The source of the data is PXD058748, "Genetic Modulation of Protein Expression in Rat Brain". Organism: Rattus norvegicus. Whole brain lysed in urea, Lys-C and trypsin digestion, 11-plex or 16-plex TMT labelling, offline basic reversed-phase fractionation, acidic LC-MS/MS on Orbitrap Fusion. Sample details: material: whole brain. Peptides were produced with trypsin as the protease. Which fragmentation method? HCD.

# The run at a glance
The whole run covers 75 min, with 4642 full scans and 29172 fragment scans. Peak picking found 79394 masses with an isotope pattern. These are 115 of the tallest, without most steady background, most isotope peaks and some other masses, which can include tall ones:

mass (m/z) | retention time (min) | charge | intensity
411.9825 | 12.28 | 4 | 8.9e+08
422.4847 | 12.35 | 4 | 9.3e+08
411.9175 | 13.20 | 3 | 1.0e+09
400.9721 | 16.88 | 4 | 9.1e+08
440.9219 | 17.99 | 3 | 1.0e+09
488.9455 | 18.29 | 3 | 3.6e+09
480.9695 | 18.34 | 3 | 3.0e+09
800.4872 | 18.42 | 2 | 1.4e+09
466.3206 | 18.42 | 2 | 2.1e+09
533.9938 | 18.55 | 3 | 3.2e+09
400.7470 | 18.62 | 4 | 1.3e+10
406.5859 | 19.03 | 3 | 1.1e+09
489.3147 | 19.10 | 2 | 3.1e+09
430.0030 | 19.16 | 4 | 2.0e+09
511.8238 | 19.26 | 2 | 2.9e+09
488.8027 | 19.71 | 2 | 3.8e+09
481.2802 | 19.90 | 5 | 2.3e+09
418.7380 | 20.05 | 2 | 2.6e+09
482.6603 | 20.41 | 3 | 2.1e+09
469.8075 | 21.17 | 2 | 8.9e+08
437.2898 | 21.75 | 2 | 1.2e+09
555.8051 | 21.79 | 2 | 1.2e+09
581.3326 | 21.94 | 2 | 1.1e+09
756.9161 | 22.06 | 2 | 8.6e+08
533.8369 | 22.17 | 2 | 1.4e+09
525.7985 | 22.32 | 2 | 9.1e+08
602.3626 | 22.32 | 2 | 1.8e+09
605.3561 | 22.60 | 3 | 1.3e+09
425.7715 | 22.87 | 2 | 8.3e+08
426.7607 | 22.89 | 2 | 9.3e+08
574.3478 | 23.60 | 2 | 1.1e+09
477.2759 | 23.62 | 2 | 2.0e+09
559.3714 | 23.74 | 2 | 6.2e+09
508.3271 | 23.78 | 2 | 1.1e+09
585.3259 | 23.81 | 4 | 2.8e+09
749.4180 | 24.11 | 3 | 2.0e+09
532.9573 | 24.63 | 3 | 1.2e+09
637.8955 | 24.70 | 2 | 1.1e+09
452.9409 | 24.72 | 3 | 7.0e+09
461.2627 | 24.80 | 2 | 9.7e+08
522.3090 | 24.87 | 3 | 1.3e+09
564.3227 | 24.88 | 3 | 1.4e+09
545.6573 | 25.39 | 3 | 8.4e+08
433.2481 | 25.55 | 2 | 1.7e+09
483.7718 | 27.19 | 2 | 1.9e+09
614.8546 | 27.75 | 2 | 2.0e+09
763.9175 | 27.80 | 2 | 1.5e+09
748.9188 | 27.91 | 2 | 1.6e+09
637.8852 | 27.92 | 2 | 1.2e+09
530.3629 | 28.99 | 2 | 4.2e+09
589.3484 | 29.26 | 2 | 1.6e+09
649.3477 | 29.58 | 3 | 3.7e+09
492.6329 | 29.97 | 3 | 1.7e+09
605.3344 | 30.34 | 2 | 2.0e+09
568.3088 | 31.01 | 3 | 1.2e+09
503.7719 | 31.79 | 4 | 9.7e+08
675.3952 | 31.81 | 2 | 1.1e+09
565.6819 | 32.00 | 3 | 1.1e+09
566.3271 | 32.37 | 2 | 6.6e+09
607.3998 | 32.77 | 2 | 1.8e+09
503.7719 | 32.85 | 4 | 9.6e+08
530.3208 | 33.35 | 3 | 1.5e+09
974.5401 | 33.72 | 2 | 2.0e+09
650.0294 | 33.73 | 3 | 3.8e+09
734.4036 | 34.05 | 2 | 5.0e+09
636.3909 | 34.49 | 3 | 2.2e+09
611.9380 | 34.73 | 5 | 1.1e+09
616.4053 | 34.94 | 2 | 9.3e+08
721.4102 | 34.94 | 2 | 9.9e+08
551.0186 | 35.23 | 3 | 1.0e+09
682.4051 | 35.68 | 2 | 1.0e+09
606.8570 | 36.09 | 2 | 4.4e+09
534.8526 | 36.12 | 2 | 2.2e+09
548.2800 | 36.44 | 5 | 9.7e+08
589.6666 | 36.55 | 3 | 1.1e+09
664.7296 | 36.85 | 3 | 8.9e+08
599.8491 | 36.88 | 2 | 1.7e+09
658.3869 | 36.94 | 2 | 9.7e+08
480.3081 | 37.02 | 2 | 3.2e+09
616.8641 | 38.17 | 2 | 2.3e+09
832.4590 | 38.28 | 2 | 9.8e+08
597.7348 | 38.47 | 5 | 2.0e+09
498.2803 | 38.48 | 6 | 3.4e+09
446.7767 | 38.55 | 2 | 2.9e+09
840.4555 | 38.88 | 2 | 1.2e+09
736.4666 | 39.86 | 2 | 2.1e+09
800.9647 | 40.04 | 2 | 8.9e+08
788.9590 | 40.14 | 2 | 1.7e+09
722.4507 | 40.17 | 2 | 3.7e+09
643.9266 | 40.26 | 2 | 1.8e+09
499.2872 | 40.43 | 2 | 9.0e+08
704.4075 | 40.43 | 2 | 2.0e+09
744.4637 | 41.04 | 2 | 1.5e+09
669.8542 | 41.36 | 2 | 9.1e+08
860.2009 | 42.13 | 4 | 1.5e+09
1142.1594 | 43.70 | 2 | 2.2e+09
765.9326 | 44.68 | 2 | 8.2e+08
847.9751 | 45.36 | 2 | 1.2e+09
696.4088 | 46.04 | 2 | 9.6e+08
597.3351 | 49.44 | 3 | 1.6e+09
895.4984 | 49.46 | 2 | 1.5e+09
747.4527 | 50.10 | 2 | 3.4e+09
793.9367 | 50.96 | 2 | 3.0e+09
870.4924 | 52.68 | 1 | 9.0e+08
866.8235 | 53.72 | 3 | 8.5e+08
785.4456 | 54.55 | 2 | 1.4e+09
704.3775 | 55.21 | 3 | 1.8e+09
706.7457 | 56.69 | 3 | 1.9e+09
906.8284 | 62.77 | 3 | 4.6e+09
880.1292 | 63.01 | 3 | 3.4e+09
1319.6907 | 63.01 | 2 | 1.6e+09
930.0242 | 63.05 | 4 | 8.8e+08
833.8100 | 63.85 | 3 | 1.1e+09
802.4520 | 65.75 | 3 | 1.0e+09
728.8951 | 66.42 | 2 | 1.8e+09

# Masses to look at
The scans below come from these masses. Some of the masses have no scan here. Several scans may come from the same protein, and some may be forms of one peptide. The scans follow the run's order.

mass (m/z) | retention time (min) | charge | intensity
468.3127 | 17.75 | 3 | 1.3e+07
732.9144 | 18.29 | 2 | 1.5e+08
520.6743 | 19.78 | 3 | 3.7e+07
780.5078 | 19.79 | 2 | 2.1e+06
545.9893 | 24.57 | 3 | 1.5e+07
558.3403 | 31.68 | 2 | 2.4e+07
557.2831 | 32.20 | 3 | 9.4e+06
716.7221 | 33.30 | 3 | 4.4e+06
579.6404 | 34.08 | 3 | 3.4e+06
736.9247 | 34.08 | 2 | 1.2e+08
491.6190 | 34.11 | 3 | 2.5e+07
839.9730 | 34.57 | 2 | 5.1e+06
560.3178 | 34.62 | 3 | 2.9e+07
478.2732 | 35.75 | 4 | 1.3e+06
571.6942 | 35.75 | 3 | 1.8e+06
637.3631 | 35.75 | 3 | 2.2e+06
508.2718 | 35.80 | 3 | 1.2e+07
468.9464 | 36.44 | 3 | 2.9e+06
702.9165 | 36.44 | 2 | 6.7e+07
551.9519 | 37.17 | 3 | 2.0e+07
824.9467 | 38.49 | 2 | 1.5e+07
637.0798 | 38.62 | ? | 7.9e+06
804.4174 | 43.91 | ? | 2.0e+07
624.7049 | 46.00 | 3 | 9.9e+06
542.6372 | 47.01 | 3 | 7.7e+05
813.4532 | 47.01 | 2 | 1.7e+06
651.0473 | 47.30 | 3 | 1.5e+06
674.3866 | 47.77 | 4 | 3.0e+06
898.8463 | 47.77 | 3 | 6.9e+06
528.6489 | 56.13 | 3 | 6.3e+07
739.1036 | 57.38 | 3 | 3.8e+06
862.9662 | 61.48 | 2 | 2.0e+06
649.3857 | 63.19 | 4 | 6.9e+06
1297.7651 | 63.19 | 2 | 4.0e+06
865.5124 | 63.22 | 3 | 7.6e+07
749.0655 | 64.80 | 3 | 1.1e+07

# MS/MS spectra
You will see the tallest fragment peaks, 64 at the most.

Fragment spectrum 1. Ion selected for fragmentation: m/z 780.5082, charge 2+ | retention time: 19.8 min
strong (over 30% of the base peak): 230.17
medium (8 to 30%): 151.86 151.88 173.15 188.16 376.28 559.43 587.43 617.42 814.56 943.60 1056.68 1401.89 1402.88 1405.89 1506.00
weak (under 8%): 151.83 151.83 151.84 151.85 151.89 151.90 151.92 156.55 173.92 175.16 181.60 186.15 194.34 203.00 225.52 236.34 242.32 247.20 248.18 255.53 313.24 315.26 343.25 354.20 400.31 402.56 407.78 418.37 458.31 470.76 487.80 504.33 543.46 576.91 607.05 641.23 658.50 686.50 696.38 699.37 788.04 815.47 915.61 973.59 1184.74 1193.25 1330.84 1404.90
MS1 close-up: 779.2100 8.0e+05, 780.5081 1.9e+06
Match: (tmt)-K(tmt)VQELQK(tmt) (0.98)
Explained peaks: 230.17 whole tag, 376.28 y1, 504.33 y2, 559.43 a1, 587.43 b1, 617.42 y3, 658.50 a2, 686.50 b2, 814.56 b3, 943.60 b4, 973.59 y6, 1056.68 b5, 1184.74 b6

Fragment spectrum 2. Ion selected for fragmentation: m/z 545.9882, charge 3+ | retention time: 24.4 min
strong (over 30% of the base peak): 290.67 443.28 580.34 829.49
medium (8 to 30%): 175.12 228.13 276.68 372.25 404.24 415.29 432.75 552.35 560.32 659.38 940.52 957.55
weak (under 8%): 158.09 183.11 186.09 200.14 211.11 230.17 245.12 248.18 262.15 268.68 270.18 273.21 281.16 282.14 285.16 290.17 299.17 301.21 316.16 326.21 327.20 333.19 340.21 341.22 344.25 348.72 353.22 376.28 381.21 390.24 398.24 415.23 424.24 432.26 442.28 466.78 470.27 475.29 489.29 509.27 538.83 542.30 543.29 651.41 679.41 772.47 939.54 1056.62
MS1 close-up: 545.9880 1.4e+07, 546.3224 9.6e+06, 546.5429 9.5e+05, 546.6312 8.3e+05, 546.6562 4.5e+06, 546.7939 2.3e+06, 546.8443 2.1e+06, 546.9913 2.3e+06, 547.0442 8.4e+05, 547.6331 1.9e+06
Match: (tmt)-AAAHVQGLVQVASR (0.99)
Explained peaks: 158.09 y1-NH3, 175.12 y1, 186.09 int. QG, 200.14 int. VQ-CO, 228.13 int. VQ, 230.17 whole tag, 245.12 y2-NH3, 262.15 y2, 270.18 int. GLV, 273.21 a1, 285.16 int. VQG, 290.67 b4^2+, 299.17 int. QGL, 301.21 b1, 316.16 y3-NH3, 327.20 int. VQV, 333.19 y3, 340.21 b5^2+, 341.22 int. LVQ, 344.25 a2, 372.25 b2, 398.24 int. VQGL, 404.24 b6^2+, 415.23 y4-NH3, 415.29 a3, 424.24 b7-NH3^2+, 432.26 y4, 432.75 b7^2+, 443.28 b3, 470.27 y9-H2O^2+, 489.29 b8^2+, 538.83 b9^2+, 542.30 y5-H2O, 543.29 y5-NH3, 552.35 a4, 560.32 y5, 580.34 b4, 651.41 a5, 659.38 y6, 679.41 b5, 772.47 y7, 829.49 y8, 939.54 y9-H2O, 940.52 y9-NH3, 957.55 y9, 1056.62 y10

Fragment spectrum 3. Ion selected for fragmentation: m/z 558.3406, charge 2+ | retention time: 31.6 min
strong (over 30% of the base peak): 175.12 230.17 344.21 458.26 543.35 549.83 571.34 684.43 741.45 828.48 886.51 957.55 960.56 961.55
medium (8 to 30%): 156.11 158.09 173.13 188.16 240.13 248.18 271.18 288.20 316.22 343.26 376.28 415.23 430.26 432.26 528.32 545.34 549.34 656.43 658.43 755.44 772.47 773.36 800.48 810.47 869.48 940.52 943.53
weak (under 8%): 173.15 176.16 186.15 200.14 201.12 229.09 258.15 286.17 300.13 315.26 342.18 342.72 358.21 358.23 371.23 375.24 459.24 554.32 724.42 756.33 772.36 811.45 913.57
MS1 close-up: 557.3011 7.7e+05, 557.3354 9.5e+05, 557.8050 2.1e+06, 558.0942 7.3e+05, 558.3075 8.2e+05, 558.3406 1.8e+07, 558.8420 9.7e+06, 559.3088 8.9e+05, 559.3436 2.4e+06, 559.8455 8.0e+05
Match: (tmt)-NNLLGSLR (0.99)
Explained peaks: 158.09 y1-NH3, 173.13 int. SL-CO, 175.12 y1, 201.12 int. SL, 230.17 whole tag, 240.13 int. LGS-H2O, 258.15 int. LGS, 271.18 y2-NH3, 288.20 y2, 316.22 a1, 344.21 b1, 358.21 y3-NH3, 371.23 int. LLGS, 375.24 y3, 415.23 y4-NH3, 430.26 a2, 432.26 y4, 458.26 b2, 528.32 y5-NH3, 543.35 a3, 545.34 y5, 549.34 prec-H2O^2+, 549.83 prec-NH3^2+, 554.32 b3-NH3, 571.34 b3, 656.43 a4, 658.43 y6, 684.43 b4, 724.42 b5-NH3, 741.45 b5, 755.44 y7-NH3, 772.47 y7, 800.48 a6, 810.47 b6-H2O, 811.45 b6-NH3, 828.48 b6

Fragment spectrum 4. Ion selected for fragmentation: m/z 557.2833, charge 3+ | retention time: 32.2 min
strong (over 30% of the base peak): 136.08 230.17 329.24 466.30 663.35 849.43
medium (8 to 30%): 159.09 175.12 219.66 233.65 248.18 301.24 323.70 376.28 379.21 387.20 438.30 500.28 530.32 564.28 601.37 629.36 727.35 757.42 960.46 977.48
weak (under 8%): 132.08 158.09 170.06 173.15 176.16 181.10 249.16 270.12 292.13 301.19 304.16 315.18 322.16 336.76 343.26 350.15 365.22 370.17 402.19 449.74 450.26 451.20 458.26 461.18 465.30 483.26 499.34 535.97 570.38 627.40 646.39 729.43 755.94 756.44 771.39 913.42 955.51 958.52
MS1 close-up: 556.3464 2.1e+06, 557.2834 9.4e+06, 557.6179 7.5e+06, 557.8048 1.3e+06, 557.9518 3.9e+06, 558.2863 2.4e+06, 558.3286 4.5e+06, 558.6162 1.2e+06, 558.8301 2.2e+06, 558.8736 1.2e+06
Match: (tmt)-VHYQWYLM(ox)ER (0.99)
Explained peaks: 136.08 imm. Y, 158.09 y1-NH3, 159.09 imm. W, 175.12 y1, 230.17 whole tag, 233.65 b2^2+, 292.13 int. YQ, 301.24 a1, 304.16 y2, 315.18 b3^2+, 322.16 int. WY-CO, 329.24 b1, 350.15 int. WY, 379.21 b4^2+, 387.20 y3-CH4SO, 402.19 y8^3+, 438.30 a2, 451.20 y3, 466.30 b2, 500.28 y4-CH4SO, 564.28 y4, 601.37 a3, 629.36 b3, 663.35 y5-CH4SO, 727.35 y5, 729.43 a4, 757.42 b4, 849.43 y6-CH4SO, 913.42 y6, 977.48 y7-CH4SO

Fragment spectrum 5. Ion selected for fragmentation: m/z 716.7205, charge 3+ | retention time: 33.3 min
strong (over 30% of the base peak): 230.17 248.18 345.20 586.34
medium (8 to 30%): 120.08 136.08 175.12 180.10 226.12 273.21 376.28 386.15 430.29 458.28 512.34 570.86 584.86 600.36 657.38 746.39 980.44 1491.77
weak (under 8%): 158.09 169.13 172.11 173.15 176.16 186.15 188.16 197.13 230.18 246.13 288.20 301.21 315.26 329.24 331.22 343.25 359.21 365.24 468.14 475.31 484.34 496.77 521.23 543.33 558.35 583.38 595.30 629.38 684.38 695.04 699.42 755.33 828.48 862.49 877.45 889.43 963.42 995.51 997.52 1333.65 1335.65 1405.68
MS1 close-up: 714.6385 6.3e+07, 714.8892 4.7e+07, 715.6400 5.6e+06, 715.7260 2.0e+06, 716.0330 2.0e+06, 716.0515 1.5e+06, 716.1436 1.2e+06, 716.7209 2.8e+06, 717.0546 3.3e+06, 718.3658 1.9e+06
Match: (tmt)-DIQAPGK(tmt)PQC(cam)FC(cam)LR (0.99)
Explained peaks: 120.08 imm. F, 158.09 y1-NH3, 175.12 y1, 226.12 int. APG, 230.17 whole tag, 288.20 y2, 345.20 b1, 386.15 int. PQC(cam), 430.29 a2, 458.28 b2, 468.14 int. C(cam)FC(cam), 512.34 int. PGK(tmt), 558.35 a3, 583.38 int. K(tmt)PQ, 584.86 b7^2+, 586.34 b3, 595.30 y4, 629.38 a4, 657.38 b4, 746.39 y10^2+, 755.33 y5, 963.42 y7-NH3, 980.44 y7, 1491.77 y10

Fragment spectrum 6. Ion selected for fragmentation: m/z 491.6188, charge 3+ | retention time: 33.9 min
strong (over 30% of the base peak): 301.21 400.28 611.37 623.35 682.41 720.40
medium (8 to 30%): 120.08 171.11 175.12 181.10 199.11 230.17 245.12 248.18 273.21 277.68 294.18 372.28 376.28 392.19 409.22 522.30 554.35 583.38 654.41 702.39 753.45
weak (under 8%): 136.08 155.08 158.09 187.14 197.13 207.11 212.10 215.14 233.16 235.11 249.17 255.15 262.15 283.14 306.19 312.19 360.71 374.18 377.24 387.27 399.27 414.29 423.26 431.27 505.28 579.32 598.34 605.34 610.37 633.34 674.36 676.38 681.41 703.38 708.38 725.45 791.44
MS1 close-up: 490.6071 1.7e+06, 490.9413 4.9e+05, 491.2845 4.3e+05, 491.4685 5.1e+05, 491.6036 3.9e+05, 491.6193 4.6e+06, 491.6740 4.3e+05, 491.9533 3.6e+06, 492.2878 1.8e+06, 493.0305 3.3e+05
Match: (tmt)-AVPGGAAPTIFSR (0.99)
Explained peaks: 120.08 imm. F, 155.08 int. PG, 158.09 y1-NH3, 171.11 int. PT-CO, 175.12 y1, 181.10 int. PT-H2O, 187.14 int. TI-CO, 197.13 int. VP, 199.11 int. PT, 207.11 int. FS-CO, 212.10 int. PGG, 215.14 int. TI, 230.17 whole tag, 235.11 int. FS, 245.12 y2-NH3, 262.15 y2, 273.21 a1, 283.14 int. PGGA, 294.18 int. PTI-H2O, 301.21 b1, 312.19 int. PTI, 360.71 y6^2+, 372.28 a2, 392.19 y3-NH3, 400.28 b2, 409.22 y3, 505.28 y4-NH3, 522.30 y4, 554.35 b4, 583.38 a5, 605.34 y5-H2O, 611.37 b5, 623.35 y5, 654.41 a6, 682.41 b6, 702.39 y6-H2O, 703.38 y6-NH3, 720.40 y6, 725.45 a7, 753.45 b7, 791.44 y7

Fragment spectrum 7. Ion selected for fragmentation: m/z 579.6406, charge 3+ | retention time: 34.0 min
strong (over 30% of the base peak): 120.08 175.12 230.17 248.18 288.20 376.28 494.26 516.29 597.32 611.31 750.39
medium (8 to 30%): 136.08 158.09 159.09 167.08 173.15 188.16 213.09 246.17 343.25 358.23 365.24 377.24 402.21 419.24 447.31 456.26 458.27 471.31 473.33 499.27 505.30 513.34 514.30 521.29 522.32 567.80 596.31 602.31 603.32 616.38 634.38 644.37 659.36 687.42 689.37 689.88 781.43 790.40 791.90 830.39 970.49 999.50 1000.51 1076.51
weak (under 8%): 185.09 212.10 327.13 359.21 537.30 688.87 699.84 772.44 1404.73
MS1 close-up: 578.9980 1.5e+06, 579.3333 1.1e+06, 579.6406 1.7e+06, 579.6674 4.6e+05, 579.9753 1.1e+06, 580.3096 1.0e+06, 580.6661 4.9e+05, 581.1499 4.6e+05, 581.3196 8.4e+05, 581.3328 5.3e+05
Match: (tmt)-FQRPNDFSPPFR (0.99)
Explained peaks: 120.08 imm. F, 158.09 y1-NH3, 167.08 int. SP-H2O, 175.12 y1, 185.09 int. SP, 212.10 int. PN, 230.17 whole tag, 327.13 int. PND, 377.24 b1, 402.21 y3-NH3, 419.24 y3, 494.26 b6^2+, 499.27 y4-NH3, 505.30 b2, 516.29 y4, 567.80 b7^2+, 602.31 b8-H2O^2+, 603.32 y5, 611.31 b8^2+, 644.37 b3-NH3, 750.39 y6, 970.49 b6-NH3, 1076.51 y9

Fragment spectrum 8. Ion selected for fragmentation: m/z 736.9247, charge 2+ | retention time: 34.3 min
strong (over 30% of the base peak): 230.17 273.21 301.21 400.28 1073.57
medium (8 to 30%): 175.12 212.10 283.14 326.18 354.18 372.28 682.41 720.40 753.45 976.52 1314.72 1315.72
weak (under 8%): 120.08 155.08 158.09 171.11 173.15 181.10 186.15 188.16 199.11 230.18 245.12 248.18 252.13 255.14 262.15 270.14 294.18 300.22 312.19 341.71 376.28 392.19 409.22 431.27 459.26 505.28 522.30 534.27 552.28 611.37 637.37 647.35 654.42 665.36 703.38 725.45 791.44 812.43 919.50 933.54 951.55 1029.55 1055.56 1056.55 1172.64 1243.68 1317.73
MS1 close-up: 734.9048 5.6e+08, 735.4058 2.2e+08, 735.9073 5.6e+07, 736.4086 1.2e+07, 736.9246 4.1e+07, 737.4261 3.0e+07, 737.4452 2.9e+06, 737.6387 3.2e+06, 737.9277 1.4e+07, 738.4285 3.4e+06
Same neutral mass as scan 6, at another charge and at about the same time. Shared peaks include scan 6's b6, b7, y1, y2, y3, y4, y6 and y7.
Match: (tmt)-AVPGGAAPTIFSR (0.99)
Explained peaks: 120.08 imm. F, 155.08 int. PG, 158.09 y1-NH3, 171.11 int. PT-CO, 175.12 y1, 181.10 int. PT-H2O, 199.11 int. PT, 212.10 int. PGG, 230.17 whole tag, 245.12 y2-NH3, 252.13 int. APT-H2O, 262.15 y2, 270.14 int. APT, 273.21 a1, 283.14 int. PGGA, 294.18 int. PTI-H2O, 301.21 b1, 312.19 int. PTI, 354.18 int. PGGAA, 372.28 a2, 392.19 y3-NH3, 400.28 b2, 409.22 y3, 459.26 int. PTIF, 505.28 y4-NH3, 522.30 y4, 611.37 b5, 654.42 a6, 682.41 b6, 703.38 y6-NH3, 720.40 y6, 725.45 a7, 753.45 b7, 791.44 y7, 919.50 y9, 933.54 b9-H2O, 951.55 b9, 976.52 y10, 1055.56 y11-H2O, 1056.55 y11-NH3, 1073.57 y11, 1172.64 y12

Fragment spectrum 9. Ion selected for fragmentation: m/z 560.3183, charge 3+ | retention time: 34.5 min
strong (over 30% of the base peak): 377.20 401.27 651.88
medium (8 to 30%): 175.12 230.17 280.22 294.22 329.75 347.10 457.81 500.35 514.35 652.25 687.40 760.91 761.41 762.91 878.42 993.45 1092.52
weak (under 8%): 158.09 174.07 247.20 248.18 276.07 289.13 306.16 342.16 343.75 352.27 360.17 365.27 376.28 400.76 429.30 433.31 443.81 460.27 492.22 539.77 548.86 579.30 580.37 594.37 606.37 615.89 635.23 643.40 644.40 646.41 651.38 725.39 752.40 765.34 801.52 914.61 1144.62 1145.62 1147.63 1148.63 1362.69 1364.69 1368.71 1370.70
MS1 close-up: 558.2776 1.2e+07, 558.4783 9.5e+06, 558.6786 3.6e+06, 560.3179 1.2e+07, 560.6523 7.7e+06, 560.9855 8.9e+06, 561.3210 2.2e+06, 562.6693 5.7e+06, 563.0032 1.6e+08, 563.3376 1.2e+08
Match: (tmt)-K(tmt)VDLIC(cam)DAMR (0.99)
Explained peaks: 158.09 y1-NH3, 175.12 y1, 230.17 whole tag, 276.07 int. C(cam)D, 289.13 y2-NH3, 294.22 b1^2+, 306.16 y2, 343.75 b2^2+, 347.10 int. C(cam)DA, 360.17 y3-NH3, 377.20 y3, 401.27 b3^2+, 457.81 b4^2+, 492.22 y4, 514.35 b5^2+, 594.37 b6^2+, 635.23 y5-NH3, 651.88 b7^2+, 652.25 y5, 687.40 b8^2+, 765.34 y6, 801.52 b3, 878.42 y7, 914.61 b4, 993.45 y8, 1092.52 y9

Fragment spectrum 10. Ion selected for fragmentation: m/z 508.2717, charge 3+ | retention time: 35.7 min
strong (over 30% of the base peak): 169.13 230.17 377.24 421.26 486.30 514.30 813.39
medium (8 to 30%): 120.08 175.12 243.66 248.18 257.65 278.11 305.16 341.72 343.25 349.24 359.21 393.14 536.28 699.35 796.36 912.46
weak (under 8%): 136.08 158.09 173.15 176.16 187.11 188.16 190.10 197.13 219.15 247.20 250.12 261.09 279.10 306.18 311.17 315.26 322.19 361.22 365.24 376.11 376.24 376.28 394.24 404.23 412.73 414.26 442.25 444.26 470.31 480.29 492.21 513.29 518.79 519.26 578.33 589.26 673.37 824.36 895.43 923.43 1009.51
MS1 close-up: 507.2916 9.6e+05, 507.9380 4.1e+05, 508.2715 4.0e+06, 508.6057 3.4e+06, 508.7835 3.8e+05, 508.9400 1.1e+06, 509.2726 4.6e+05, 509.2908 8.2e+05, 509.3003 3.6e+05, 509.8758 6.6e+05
Match: (tmt)-FHPVNYDVFR (0.99)
Explained peaks: 120.08 imm. F, 136.08 imm. Y, 158.09 y1-NH3, 169.13 int. PV-CO, 175.12 y1, 197.13 int. PV, 230.17 whole tag, 250.12 int. NY-CO, 257.65 b2^2+, 278.11 int. NY, 279.10 int. YD, 305.16 y2-NH3, 306.18 b3^2+, 311.17 int. PVN, 322.19 y2, 349.24 a1, 377.24 b1, 393.14 int. NYD, 404.23 y3-NH3, 412.73 b5^2+, 421.26 y3, 486.30 a2, 492.21 int. VNYD, 514.30 b2, 519.26 y4-NH3, 536.28 y4, 589.26 int. PVNYD, 699.35 y5, 796.36 y6-NH3, 813.39 y6, 895.43 y7-NH3, 912.46 y7, 1009.51 y8

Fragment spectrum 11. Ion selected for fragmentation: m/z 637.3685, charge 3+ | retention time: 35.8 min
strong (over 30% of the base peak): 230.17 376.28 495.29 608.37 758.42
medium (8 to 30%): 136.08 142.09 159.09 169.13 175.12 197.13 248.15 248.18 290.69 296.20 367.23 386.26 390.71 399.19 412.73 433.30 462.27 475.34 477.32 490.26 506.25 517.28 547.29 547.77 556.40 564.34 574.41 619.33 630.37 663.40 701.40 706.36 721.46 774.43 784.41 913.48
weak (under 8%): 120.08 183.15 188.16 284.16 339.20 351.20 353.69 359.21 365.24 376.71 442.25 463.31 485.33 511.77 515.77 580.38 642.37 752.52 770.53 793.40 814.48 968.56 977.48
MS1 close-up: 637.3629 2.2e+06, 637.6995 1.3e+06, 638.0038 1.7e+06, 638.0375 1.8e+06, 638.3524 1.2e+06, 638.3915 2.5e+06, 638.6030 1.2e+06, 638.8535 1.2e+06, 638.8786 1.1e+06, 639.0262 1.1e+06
Match: (tmt)-ASEIQPLQLHMGK(tmt) (0.99)
Explained peaks: 230.17 whole tag, 339.20 int. IQP, 351.20 y4^2+, 376.28 y1, 433.30 y2, 517.28 b3, 564.34 y3, 630.37 b4, 701.40 y4, 758.42 b5, 814.48 y5, 968.56 b7

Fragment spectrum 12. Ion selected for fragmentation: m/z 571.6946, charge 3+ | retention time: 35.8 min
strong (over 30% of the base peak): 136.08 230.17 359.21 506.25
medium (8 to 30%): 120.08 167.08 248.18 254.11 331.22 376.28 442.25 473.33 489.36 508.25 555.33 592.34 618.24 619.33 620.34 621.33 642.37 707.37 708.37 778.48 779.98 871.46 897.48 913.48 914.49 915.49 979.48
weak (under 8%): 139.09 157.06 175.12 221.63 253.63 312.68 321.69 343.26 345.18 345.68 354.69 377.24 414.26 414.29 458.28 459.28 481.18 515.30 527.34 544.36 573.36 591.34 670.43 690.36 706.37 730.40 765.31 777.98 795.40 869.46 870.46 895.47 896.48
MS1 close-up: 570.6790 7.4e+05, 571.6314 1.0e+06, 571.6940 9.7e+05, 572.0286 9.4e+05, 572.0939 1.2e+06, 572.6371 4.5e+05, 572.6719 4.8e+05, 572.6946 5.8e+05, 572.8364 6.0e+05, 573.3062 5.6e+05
Match: (tmt)-LAPDRESLLLK(tmt) (0.70)
Explained peaks: 230.17 whole tag, 343.26 b1, 376.28 y1, 414.29 b2, 489.36 y2, 544.36 y7^2+

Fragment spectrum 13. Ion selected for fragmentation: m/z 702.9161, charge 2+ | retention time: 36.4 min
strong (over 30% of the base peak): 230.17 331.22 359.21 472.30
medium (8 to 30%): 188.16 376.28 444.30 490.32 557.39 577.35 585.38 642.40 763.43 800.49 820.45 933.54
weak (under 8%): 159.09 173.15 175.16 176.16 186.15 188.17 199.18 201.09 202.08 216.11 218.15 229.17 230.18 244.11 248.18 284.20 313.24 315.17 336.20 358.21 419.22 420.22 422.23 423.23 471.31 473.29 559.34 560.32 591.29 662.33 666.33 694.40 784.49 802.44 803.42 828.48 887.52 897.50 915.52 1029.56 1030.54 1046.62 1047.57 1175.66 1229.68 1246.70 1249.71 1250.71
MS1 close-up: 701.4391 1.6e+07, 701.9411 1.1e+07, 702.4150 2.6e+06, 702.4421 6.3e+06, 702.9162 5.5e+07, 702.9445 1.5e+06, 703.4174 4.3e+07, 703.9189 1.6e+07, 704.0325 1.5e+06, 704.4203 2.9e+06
Match: (tmt)-EIIGWSNK(tmt) (0.99)
Explained peaks: 159.09 imm. W, 202.08 int. SN, 216.11 int. GW-CO, 230.17 whole tag, 244.11 int. GW, 284.20 int. IIG, 331.22 a1, 359.21 b1, 376.28 y1, 444.30 a2, 472.30 b2, 473.29 y2-NH3, 490.32 y2, 557.39 a3, 559.34 y3-H2O, 560.32 y3-NH3, 577.35 y3, 585.38 b3, 642.40 b4, 694.40 prec-NH3^2+, 763.43 y4, 800.49 a5, 802.44 y5-H2O, 803.42 y5-NH3, 820.45 y5, 828.48 b5, 887.52 a6, 897.50 b6-H2O, 915.52 b6, 933.54 y6, 1029.56 b7, 1046.62 y7

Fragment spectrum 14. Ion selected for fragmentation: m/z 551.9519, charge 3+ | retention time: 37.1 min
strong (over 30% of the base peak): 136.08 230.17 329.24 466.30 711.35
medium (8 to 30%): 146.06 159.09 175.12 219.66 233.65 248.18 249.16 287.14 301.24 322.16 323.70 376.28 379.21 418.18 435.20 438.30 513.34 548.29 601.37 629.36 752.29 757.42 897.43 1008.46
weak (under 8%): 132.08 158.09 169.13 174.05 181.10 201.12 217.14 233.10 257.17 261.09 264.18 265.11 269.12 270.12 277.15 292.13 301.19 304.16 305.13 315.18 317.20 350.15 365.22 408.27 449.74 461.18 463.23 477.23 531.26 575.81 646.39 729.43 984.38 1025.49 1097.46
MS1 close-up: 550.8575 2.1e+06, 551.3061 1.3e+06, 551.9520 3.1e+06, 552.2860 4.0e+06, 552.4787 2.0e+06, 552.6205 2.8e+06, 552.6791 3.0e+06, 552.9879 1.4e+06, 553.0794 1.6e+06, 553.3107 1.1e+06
Compared with scan 4, the neutral mass is about 15.99 Da lighter. Recurring here: scan 4's b2, b2^2+, b3, b3^2+, b4, b4^2+, y1 and y2. Shifted by that mass: that scan's y3 to 435.20, y4 to 548.29, y5 to 711.35, y6 to 897.43.
Match: (tmt)-VHYQWYLMER (0.99)
Explained peaks: 136.08 imm. Y, 158.09 y1-NH3, 159.09 imm. W, 175.12 y1, 230.17 whole tag, 233.10 int. ME-CO, 233.65 b2^2+, 249.16 int. YL-CO, 261.09 int. ME, 277.15 int. YL, 287.14 y2-NH3, 292.13 int. YQ, 301.24 a1, 304.16 y2, 315.18 b3^2+, 322.16 int. WY-CO, 329.24 b1, 350.15 int. WY, 379.21 b4^2+, 418.18 y3-NH3, 435.20 y3, 438.30 a2, 463.23 int. WYL, 466.30 b2, 531.26 y4-NH3, 548.29 y4, 601.37 a3, 629.36 b3, 711.35 y5, 729.43 a4, 757.42 b4, 897.43 y6, 1008.46 y7-NH3, 1025.49 y7

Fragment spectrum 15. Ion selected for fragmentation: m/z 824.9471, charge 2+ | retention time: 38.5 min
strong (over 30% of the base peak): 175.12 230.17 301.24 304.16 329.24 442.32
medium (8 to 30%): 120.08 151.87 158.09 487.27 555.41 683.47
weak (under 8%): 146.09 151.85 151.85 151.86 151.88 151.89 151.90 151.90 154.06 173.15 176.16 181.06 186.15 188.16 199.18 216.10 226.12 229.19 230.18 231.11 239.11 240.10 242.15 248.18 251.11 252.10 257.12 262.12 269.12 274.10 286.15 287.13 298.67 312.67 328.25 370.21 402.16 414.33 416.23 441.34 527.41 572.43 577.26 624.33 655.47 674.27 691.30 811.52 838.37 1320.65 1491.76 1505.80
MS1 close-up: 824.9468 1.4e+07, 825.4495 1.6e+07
Match: (tmt)-VLLQQFNTGDER (0.99)
Explained peaks: 120.08 imm. F, 158.09 y1-NH3, 175.12 y1, 216.10 int. NT, 230.17 whole tag, 242.15 int. LQ, 257.12 int. QQ, 262.12 int. FN, 274.10 int. TGD, 286.15 y2-H2O, 287.13 y2-NH3, 301.24 a1, 304.16 y2, 329.24 b1, 370.21 int. LQQ, 402.16 y3-NH3, 414.33 a2, 442.32 b2, 527.41 a3, 555.41 b3, 577.26 y5, 655.47 a4, 674.27 y6-NH3, 683.47 b4, 691.30 y6, 811.52 b5, 838.37 y7, 1320.65 y11

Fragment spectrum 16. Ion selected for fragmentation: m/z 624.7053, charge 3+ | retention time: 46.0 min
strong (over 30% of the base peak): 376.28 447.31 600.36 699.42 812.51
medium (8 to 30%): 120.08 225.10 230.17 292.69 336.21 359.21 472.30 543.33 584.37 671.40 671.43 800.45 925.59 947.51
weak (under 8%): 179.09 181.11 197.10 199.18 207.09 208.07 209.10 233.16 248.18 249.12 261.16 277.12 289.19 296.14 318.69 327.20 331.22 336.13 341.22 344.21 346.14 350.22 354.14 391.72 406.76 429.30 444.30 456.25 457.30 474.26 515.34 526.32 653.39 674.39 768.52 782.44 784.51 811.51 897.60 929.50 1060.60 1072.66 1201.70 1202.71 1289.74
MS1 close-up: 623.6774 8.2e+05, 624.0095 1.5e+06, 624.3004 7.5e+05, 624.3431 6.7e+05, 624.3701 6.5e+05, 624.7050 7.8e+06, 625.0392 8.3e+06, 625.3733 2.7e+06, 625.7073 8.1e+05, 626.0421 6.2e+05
Match: (tmt)-ELAGVLIFESHAK(tmt) (0.99)
Explained peaks: 120.08 imm. F, 181.11 int. HA-CO, 197.10 int. SH-CO, 207.09 int. SH-H2O, 209.10 int. HA, 225.10 int. SH, 230.17 whole tag, 233.16 int. IF-CO, 249.12 int. FE-CO, 261.16 int. IF, 277.12 int. FE, 292.69 y3^2+, 296.14 int. SHA, 327.20 y4-H2O^2+, 331.22 a1, 336.13 int. ESH-H2O, 336.21 y4^2+, 341.22 int. LAGV, 354.14 int. ESH, 359.21 b1, 376.28 y1, 391.72 y5-H2O^2+, 429.30 y2-H2O, 444.30 a2, 447.31 y2, 472.30 b2, 474.26 y6^2+, 515.34 a3, 543.33 b3, 584.37 y3, 600.36 b4, 653.39 y4-H2O, 671.40 y4, 671.43 a5, 699.42 b5, 782.44 y5-H2O, 784.51 a6, 800.45 y5, 812.51 b6, 897.60 a7, 925.59 b7, 929.50 y6-H2O, 947.51 y6, 1060.60 y7, 1072.66 b8, 1201.70 b9, 1202.71 b9 M+1

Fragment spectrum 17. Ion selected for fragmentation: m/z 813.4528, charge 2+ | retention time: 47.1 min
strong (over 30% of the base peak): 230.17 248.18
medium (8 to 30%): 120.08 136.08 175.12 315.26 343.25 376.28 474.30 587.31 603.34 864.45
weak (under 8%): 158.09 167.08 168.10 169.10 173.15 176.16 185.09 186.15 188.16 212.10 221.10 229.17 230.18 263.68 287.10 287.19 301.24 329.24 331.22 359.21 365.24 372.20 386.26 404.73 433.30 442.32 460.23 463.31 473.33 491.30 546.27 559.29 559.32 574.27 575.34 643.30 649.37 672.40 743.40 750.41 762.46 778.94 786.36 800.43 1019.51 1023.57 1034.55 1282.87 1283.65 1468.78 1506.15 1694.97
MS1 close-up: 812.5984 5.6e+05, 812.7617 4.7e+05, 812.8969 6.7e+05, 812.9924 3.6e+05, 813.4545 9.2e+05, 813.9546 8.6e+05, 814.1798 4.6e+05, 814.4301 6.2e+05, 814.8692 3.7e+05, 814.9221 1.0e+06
Match: (tmt)-LMEFNLGTDK(tmt) (0.99)
Explained peaks: 120.08 imm. F, 230.17 whole tag, 315.26 a1, 343.25 b1, 376.28 y1, 474.30 b2, 491.30 y2, 575.34 a3, 603.34 b3, 649.37 y4, 750.41 b4, 762.46 y5, 864.45 b5, 1023.57 y7, 1034.55 b7, 1283.65 y9

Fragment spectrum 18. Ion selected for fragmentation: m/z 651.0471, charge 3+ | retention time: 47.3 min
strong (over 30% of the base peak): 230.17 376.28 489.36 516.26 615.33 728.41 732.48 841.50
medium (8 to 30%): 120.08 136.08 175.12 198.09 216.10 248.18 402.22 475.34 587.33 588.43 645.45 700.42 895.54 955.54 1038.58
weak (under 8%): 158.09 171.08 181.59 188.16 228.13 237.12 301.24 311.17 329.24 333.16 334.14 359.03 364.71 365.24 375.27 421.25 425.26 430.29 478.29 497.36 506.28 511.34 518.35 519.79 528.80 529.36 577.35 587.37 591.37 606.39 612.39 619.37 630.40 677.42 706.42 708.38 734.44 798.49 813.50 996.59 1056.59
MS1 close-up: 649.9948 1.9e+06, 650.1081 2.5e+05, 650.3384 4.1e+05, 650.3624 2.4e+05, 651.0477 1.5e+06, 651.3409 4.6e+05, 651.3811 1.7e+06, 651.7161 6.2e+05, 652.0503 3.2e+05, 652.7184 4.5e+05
Match: (tmt)-GDNVLINTYSGVLK(tmt) (0.99)
Explained peaks: 136.08 imm. Y, 198.09 int. NT-H2O, 216.10 int. NT, 228.13 int. IN, 230.17 whole tag, 376.28 y1, 402.22 b2, 489.36 y2, 516.26 b3, 587.33 a4, 588.43 y3, 615.33 b4, 645.45 y4, 700.42 a5, 728.41 b5, 732.48 y5, 813.50 a6, 841.50 b6, 895.54 y6, 955.54 b7, 996.59 y7, 1038.58 b8-H2O, 1056.59 b8

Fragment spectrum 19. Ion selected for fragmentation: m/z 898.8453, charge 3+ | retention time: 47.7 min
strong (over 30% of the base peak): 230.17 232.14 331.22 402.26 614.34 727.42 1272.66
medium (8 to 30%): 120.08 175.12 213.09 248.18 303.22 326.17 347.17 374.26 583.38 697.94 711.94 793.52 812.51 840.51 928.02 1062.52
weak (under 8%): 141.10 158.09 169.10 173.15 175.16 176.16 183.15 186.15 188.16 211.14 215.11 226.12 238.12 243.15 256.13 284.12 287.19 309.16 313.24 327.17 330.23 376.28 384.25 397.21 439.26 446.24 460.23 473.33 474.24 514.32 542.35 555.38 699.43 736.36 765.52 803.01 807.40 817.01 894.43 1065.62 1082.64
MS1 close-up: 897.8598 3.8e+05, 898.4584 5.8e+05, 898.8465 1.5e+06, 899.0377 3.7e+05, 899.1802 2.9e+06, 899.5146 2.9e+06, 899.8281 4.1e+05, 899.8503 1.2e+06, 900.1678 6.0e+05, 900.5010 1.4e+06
Match: (tmt)-TAPDLLPQK(tmt)PLPASAFIEDGR (0.99)
Explained peaks: 120.08 imm. F, 141.10 int. AP-CO, 158.09 y1-NH3, 169.10 int. AP, 175.12 y1, 183.15 int. LP-CO, 211.14 int. LP, 213.09 int. PD, 215.11 y2-NH3, 226.12 int. PQ, 230.17 whole tag, 232.14 y2, 238.12 int. PAS-H2O, 256.13 int. PAS, 284.12 int. APD, 303.22 a1, 326.17 int. PDL, 327.17 int. PASA, 331.22 b1, 347.17 y3, 374.26 a2, 384.25 b2-H2O, 397.21 int. APDL, 402.26 b2, 439.26 int. PDLL, 474.24 y9-H2O^2+, 583.38 int. PQK(tmt), 614.34 b4, 699.43 a5, 711.94 b9^2+, 727.42 b5, 736.36 y6, 793.52 int. PQK(tmt)PL, 807.40 y7, 812.51 a6, 817.01 b11^2+, 840.51 b6, 894.43 y8, 928.02 y15^2+, 1062.52 y10, 1065.62 b8, 1272.66 y12

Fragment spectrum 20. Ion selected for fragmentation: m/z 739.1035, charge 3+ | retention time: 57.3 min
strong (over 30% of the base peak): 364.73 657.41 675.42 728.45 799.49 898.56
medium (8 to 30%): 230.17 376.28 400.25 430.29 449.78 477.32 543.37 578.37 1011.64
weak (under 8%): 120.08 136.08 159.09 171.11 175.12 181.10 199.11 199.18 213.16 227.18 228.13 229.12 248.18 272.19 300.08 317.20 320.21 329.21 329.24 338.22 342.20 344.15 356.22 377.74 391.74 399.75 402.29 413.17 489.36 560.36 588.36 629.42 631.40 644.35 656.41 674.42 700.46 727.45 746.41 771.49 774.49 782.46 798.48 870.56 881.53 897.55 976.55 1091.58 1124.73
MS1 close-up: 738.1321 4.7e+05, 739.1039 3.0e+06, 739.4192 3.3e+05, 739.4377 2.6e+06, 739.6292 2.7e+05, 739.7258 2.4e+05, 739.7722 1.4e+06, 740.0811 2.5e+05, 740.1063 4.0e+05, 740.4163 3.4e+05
Match: (tmt)-SILNAAVLIDDSVPTTK(tmt) (0.99)
Explained peaks: 171.11 int. AV, 181.10 int. PT-H2O, 199.11 int. PT, 199.18 int. IL-CO, 213.16 int. VL, 227.18 int. IL, 228.13 int. LN, 229.12 int. ID, 230.17 whole tag, 317.20 b1, 329.21 y4-H2O^2+, 338.22 y4^2+, 342.20 int. LID, 344.15 int. IDD, 376.28 y1, 402.29 a2, 430.29 b2, 477.32 y2, 543.37 b3, 560.36 y3-H2O, 578.37 y3, 629.42 a4, 657.41 b4, 675.42 y4, 700.46 a5, 728.45 b5, 771.49 a6, 774.49 y5, 782.46 b6-NH3, 799.49 b6, 870.56 a7, 881.53 b7-NH3, 898.56 b7, 976.55 y7, 1011.64 b8, 1091.58 y8, 1124.73 b9

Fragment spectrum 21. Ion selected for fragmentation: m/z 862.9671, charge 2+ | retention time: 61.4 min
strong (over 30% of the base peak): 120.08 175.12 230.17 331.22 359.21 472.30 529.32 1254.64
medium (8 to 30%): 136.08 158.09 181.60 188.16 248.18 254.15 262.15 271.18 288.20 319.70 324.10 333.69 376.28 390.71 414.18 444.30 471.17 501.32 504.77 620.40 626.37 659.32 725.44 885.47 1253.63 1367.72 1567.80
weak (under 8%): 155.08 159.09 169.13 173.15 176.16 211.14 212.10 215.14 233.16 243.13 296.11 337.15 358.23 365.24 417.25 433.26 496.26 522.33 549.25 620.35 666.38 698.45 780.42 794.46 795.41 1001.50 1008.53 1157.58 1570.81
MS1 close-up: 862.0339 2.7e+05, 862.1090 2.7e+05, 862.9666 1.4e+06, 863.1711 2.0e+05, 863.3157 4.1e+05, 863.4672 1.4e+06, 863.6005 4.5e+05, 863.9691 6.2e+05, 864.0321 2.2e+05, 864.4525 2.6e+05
Match: (tmt)-EIPGVC(cam)YFLELR (0.98)
Explained peaks: 120.08 imm. F, 136.08 imm. Y, 158.09 y1-NH3, 175.12 y1, 230.17 whole tag, 254.15 int. PGV, 271.18 y2-NH3, 288.20 y2, 331.22 a1, 359.21 b1, 414.18 int. PGVC(cam), 417.25 y3, 444.30 a2, 471.17 int. C(cam)YF, 472.30 b2, 626.37 b4, 725.44 b5, 885.47 b6, 1253.63 y10

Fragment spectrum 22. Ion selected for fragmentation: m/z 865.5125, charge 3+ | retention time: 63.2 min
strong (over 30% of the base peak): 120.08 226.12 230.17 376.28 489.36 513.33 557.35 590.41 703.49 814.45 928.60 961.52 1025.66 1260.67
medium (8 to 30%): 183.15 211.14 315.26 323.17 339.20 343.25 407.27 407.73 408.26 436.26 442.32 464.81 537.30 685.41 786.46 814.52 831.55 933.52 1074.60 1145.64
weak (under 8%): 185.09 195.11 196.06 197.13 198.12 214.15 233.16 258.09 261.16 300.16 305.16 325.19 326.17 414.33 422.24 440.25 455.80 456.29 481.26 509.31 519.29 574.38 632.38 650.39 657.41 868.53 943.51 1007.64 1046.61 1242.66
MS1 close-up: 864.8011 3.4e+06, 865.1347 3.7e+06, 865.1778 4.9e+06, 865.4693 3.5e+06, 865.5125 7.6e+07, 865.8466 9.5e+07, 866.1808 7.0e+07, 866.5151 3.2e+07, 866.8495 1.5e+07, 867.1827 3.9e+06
Match: (tmt)-LVDQEFLADPLVPPQLTIK(tmt) (0.99)
Explained peaks: 120.08 imm. F, 183.15 int. PL-CO, 195.11 int. PP, 197.13 int. VP, 198.12 int. PQ-CO, 211.14 int. PL, 226.12 int. PQ, 230.17 whole tag, 233.16 int. FL-CO, 261.16 int. FL, 300.16 int. LAD, 315.26 a1, 323.17 int. PPQ, 326.17 int. DPL, 339.20 int. PQL, 343.25 b1, 376.28 y1, 407.27 y5-H2O^2+, 414.33 a2, 422.24 int. VPPQ, 436.26 int. PPQL, 440.25 int. PQLT, 442.32 b2, 455.80 y6-H2O^2+, 456.29 y6-NH3^2+, 464.81 y6^2+, 489.36 y2, 513.33 y7^2+, 537.30 int. PPQLT, 557.35 b3, 590.41 y3, 632.38 int. PLVPPQ, 650.39 int. PPQLTI, 657.41 a4, 685.41 b4, 703.49 y4, 786.46 a5, 814.45 b5, 814.52 y5-NH3, 831.55 y5, 928.60 y6, 933.52 a6, 943.51 b6-H2O, 961.52 b6, 1007.64 y7-H2O, 1025.66 y7, 1046.61 a7, 1074.60 b7, 1145.64 b8, 1242.66 b9-H2O, 1260.67 b9

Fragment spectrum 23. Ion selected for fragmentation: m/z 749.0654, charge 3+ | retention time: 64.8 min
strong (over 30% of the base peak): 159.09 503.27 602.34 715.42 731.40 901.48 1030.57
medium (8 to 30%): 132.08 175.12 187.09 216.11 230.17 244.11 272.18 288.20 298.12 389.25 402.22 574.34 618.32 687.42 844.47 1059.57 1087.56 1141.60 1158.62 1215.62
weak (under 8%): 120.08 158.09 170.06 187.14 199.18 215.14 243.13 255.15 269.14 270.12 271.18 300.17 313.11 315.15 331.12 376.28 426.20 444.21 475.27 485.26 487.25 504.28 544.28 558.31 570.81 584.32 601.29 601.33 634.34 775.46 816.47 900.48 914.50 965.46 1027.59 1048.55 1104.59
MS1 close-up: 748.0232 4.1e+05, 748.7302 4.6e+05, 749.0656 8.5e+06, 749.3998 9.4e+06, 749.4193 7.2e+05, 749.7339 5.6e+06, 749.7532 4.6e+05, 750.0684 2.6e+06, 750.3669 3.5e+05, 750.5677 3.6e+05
Match: (tmt)-GDTVIEGWQWLINDTLR (0.99)
Explained peaks: 158.09 y1-NH3, 159.09 imm. W, 175.12 y1, 187.14 int. TL-CO, 215.14 int. TL, 216.11 int. GW-CO, 230.17 whole tag, 243.13 int. IE, 244.11 int. GW, 271.18 y2-NH3, 272.18 int. WL-CO, 288.20 y2, 300.17 int. WL, 313.11 int. NDT-H2O, 315.15 int. WQ, 331.12 int. NDT, 389.25 y3, 402.22 b2, 444.21 int. INDT, 475.27 a3, 485.26 b3-H2O, 487.25 y4-NH3, 503.27 b3, 504.28 y4, 570.81 y9-H2O^2+, 574.34 a4, 584.32 b4-H2O, 601.29 y5-NH3, 602.34 b4, 618.32 y5, 687.42 a5, 715.42 b5, 731.40 y6, 816.47 a6, 844.47 b6, 901.48 b7, 1030.57 y8, 1059.57 a8, 1087.56 b8, 1141.60 y9-NH3, 1158.62 y9, 1215.62 b9

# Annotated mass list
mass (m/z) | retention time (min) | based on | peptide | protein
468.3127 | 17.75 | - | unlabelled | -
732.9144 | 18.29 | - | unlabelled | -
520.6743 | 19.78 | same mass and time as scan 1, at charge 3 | (tmt)-K(tmt)VQELQK(tmt) | Exoc5
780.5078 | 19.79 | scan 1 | (tmt)-K(tmt)VQELQK(tmt) | Exoc5
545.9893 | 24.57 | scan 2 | (tmt)-AAAHVQGLVQVASR | Acbd6
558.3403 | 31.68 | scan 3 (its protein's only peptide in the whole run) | (tmt)-NNLLGSLR | Ddhd2 (rests on one peptide)
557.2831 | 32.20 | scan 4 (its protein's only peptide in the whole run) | (tmt)-VHYQWYLM(ox)ER | NADH dehydrogenase [ubiquinone] 1 alpha subcomplex subunit 1 (A6JMH9) (rests on one peptide)
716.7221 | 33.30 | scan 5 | (tmt)-DIQAPGK(tmt)PQC(cam)FC(cam)LR | Elp1
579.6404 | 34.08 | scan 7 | (tmt)-FQRPNDFSPPFR | Grin2b
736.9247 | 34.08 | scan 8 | (tmt)-AVPGGAAPTIFSR | Hint2
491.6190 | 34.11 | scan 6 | (tmt)-AVPGGAAPTIFSR | Hint2
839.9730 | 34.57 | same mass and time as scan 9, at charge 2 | (tmt)-K(tmt)VDLIC(cam)DAMR | Elp1
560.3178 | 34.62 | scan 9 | (tmt)-K(tmt)VDLIC(cam)DAMR | Elp1
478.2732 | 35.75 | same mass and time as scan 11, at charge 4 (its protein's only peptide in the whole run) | (tmt)-ASEIQPLQLHMGK(tmt) | Mfsd6 (rests on one peptide)
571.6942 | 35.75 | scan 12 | (tmt)-LAPDRESLLLK(tmt) (uncertain) | Arhgap5, if the peptide is right
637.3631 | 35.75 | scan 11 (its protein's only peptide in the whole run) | (tmt)-ASEIQPLQLHMGK(tmt) | Mfsd6 (rests on one peptide)
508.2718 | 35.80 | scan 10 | (tmt)-FHPVNYDVFR | Arhgap5
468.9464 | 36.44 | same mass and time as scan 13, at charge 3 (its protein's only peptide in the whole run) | (tmt)-EIIGWSNK(tmt) | Gad1 (rests on one peptide)
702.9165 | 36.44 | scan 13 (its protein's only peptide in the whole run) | (tmt)-EIIGWSNK(tmt) | Gad1 (rests on one peptide)
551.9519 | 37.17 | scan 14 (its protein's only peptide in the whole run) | (tmt)-VHYQWYLMER | NADH dehydrogenase [ubiquinone] 1 alpha subcomplex subunit 1 (A6JMH9) (rests on one peptide)
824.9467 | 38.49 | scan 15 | (tmt)-VLLQQFNTGDER | Rapgef4
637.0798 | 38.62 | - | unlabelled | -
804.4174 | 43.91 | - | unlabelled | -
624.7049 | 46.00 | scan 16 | (tmt)-ELAGVLIFESHAK(tmt) | Rapgef4
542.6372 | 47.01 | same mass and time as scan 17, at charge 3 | (tmt)-LMEFNLGTDK(tmt) | Exoc5
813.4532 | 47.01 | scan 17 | (tmt)-LMEFNLGTDK(tmt) | Exoc5
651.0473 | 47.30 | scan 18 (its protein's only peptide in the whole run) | (tmt)-GDNVLINTYSGVLK(tmt) | Map3k5 (rests on one peptide)
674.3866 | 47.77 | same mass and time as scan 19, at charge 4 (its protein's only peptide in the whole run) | (tmt)-TAPDLLPQK(tmt)PLPASAFIEDGR | Ptprf (rests on one peptide)
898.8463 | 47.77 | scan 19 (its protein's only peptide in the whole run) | (tmt)-TAPDLLPQK(tmt)PLPASAFIEDGR | Ptprf (rests on one peptide)
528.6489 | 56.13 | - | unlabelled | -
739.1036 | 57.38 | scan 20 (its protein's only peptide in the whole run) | (tmt)-SILNAAVLIDDSVPTTK(tmt) | Ubxn2b (rests on one peptide)
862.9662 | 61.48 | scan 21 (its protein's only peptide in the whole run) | (tmt)-EIPGVC(cam)YFLELR | Gucy1a2 (rests on one peptide)
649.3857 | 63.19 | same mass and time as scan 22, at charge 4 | (tmt)-LVDQEFLADPLVPPQLTIK(tmt) | Ndufs1
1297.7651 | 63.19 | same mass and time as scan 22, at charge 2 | (tmt)-LVDQEFLADPLVPPQLTIK(tmt) | Ndufs1
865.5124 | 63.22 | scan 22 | (tmt)-LVDQEFLADPLVPPQLTIK(tmt) | Ndufs1
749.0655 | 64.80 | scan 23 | (tmt)-GDTVIEGWQWLINDTLR | Tbcd

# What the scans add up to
- Scans 1 and 17: 2 peptides of Exocyst complex component 5 (Exoc5, P97878). These scans cover residues 81-87 and 321-330 of its 708 residues.
- Scans 5 and 9: 2 peptides of Elongator complex protein 1 (Elp1, Q8VHU4). These scans cover residues 14-27 and 814-823 of its 1331 residues.
- Scans 15 and 16: 2 peptides of Rap guanine nucleotide exchange factor 4 (Rapgef4, D3KR63). These scans cover residues 367-379 and 646-657 of its 1011 residues.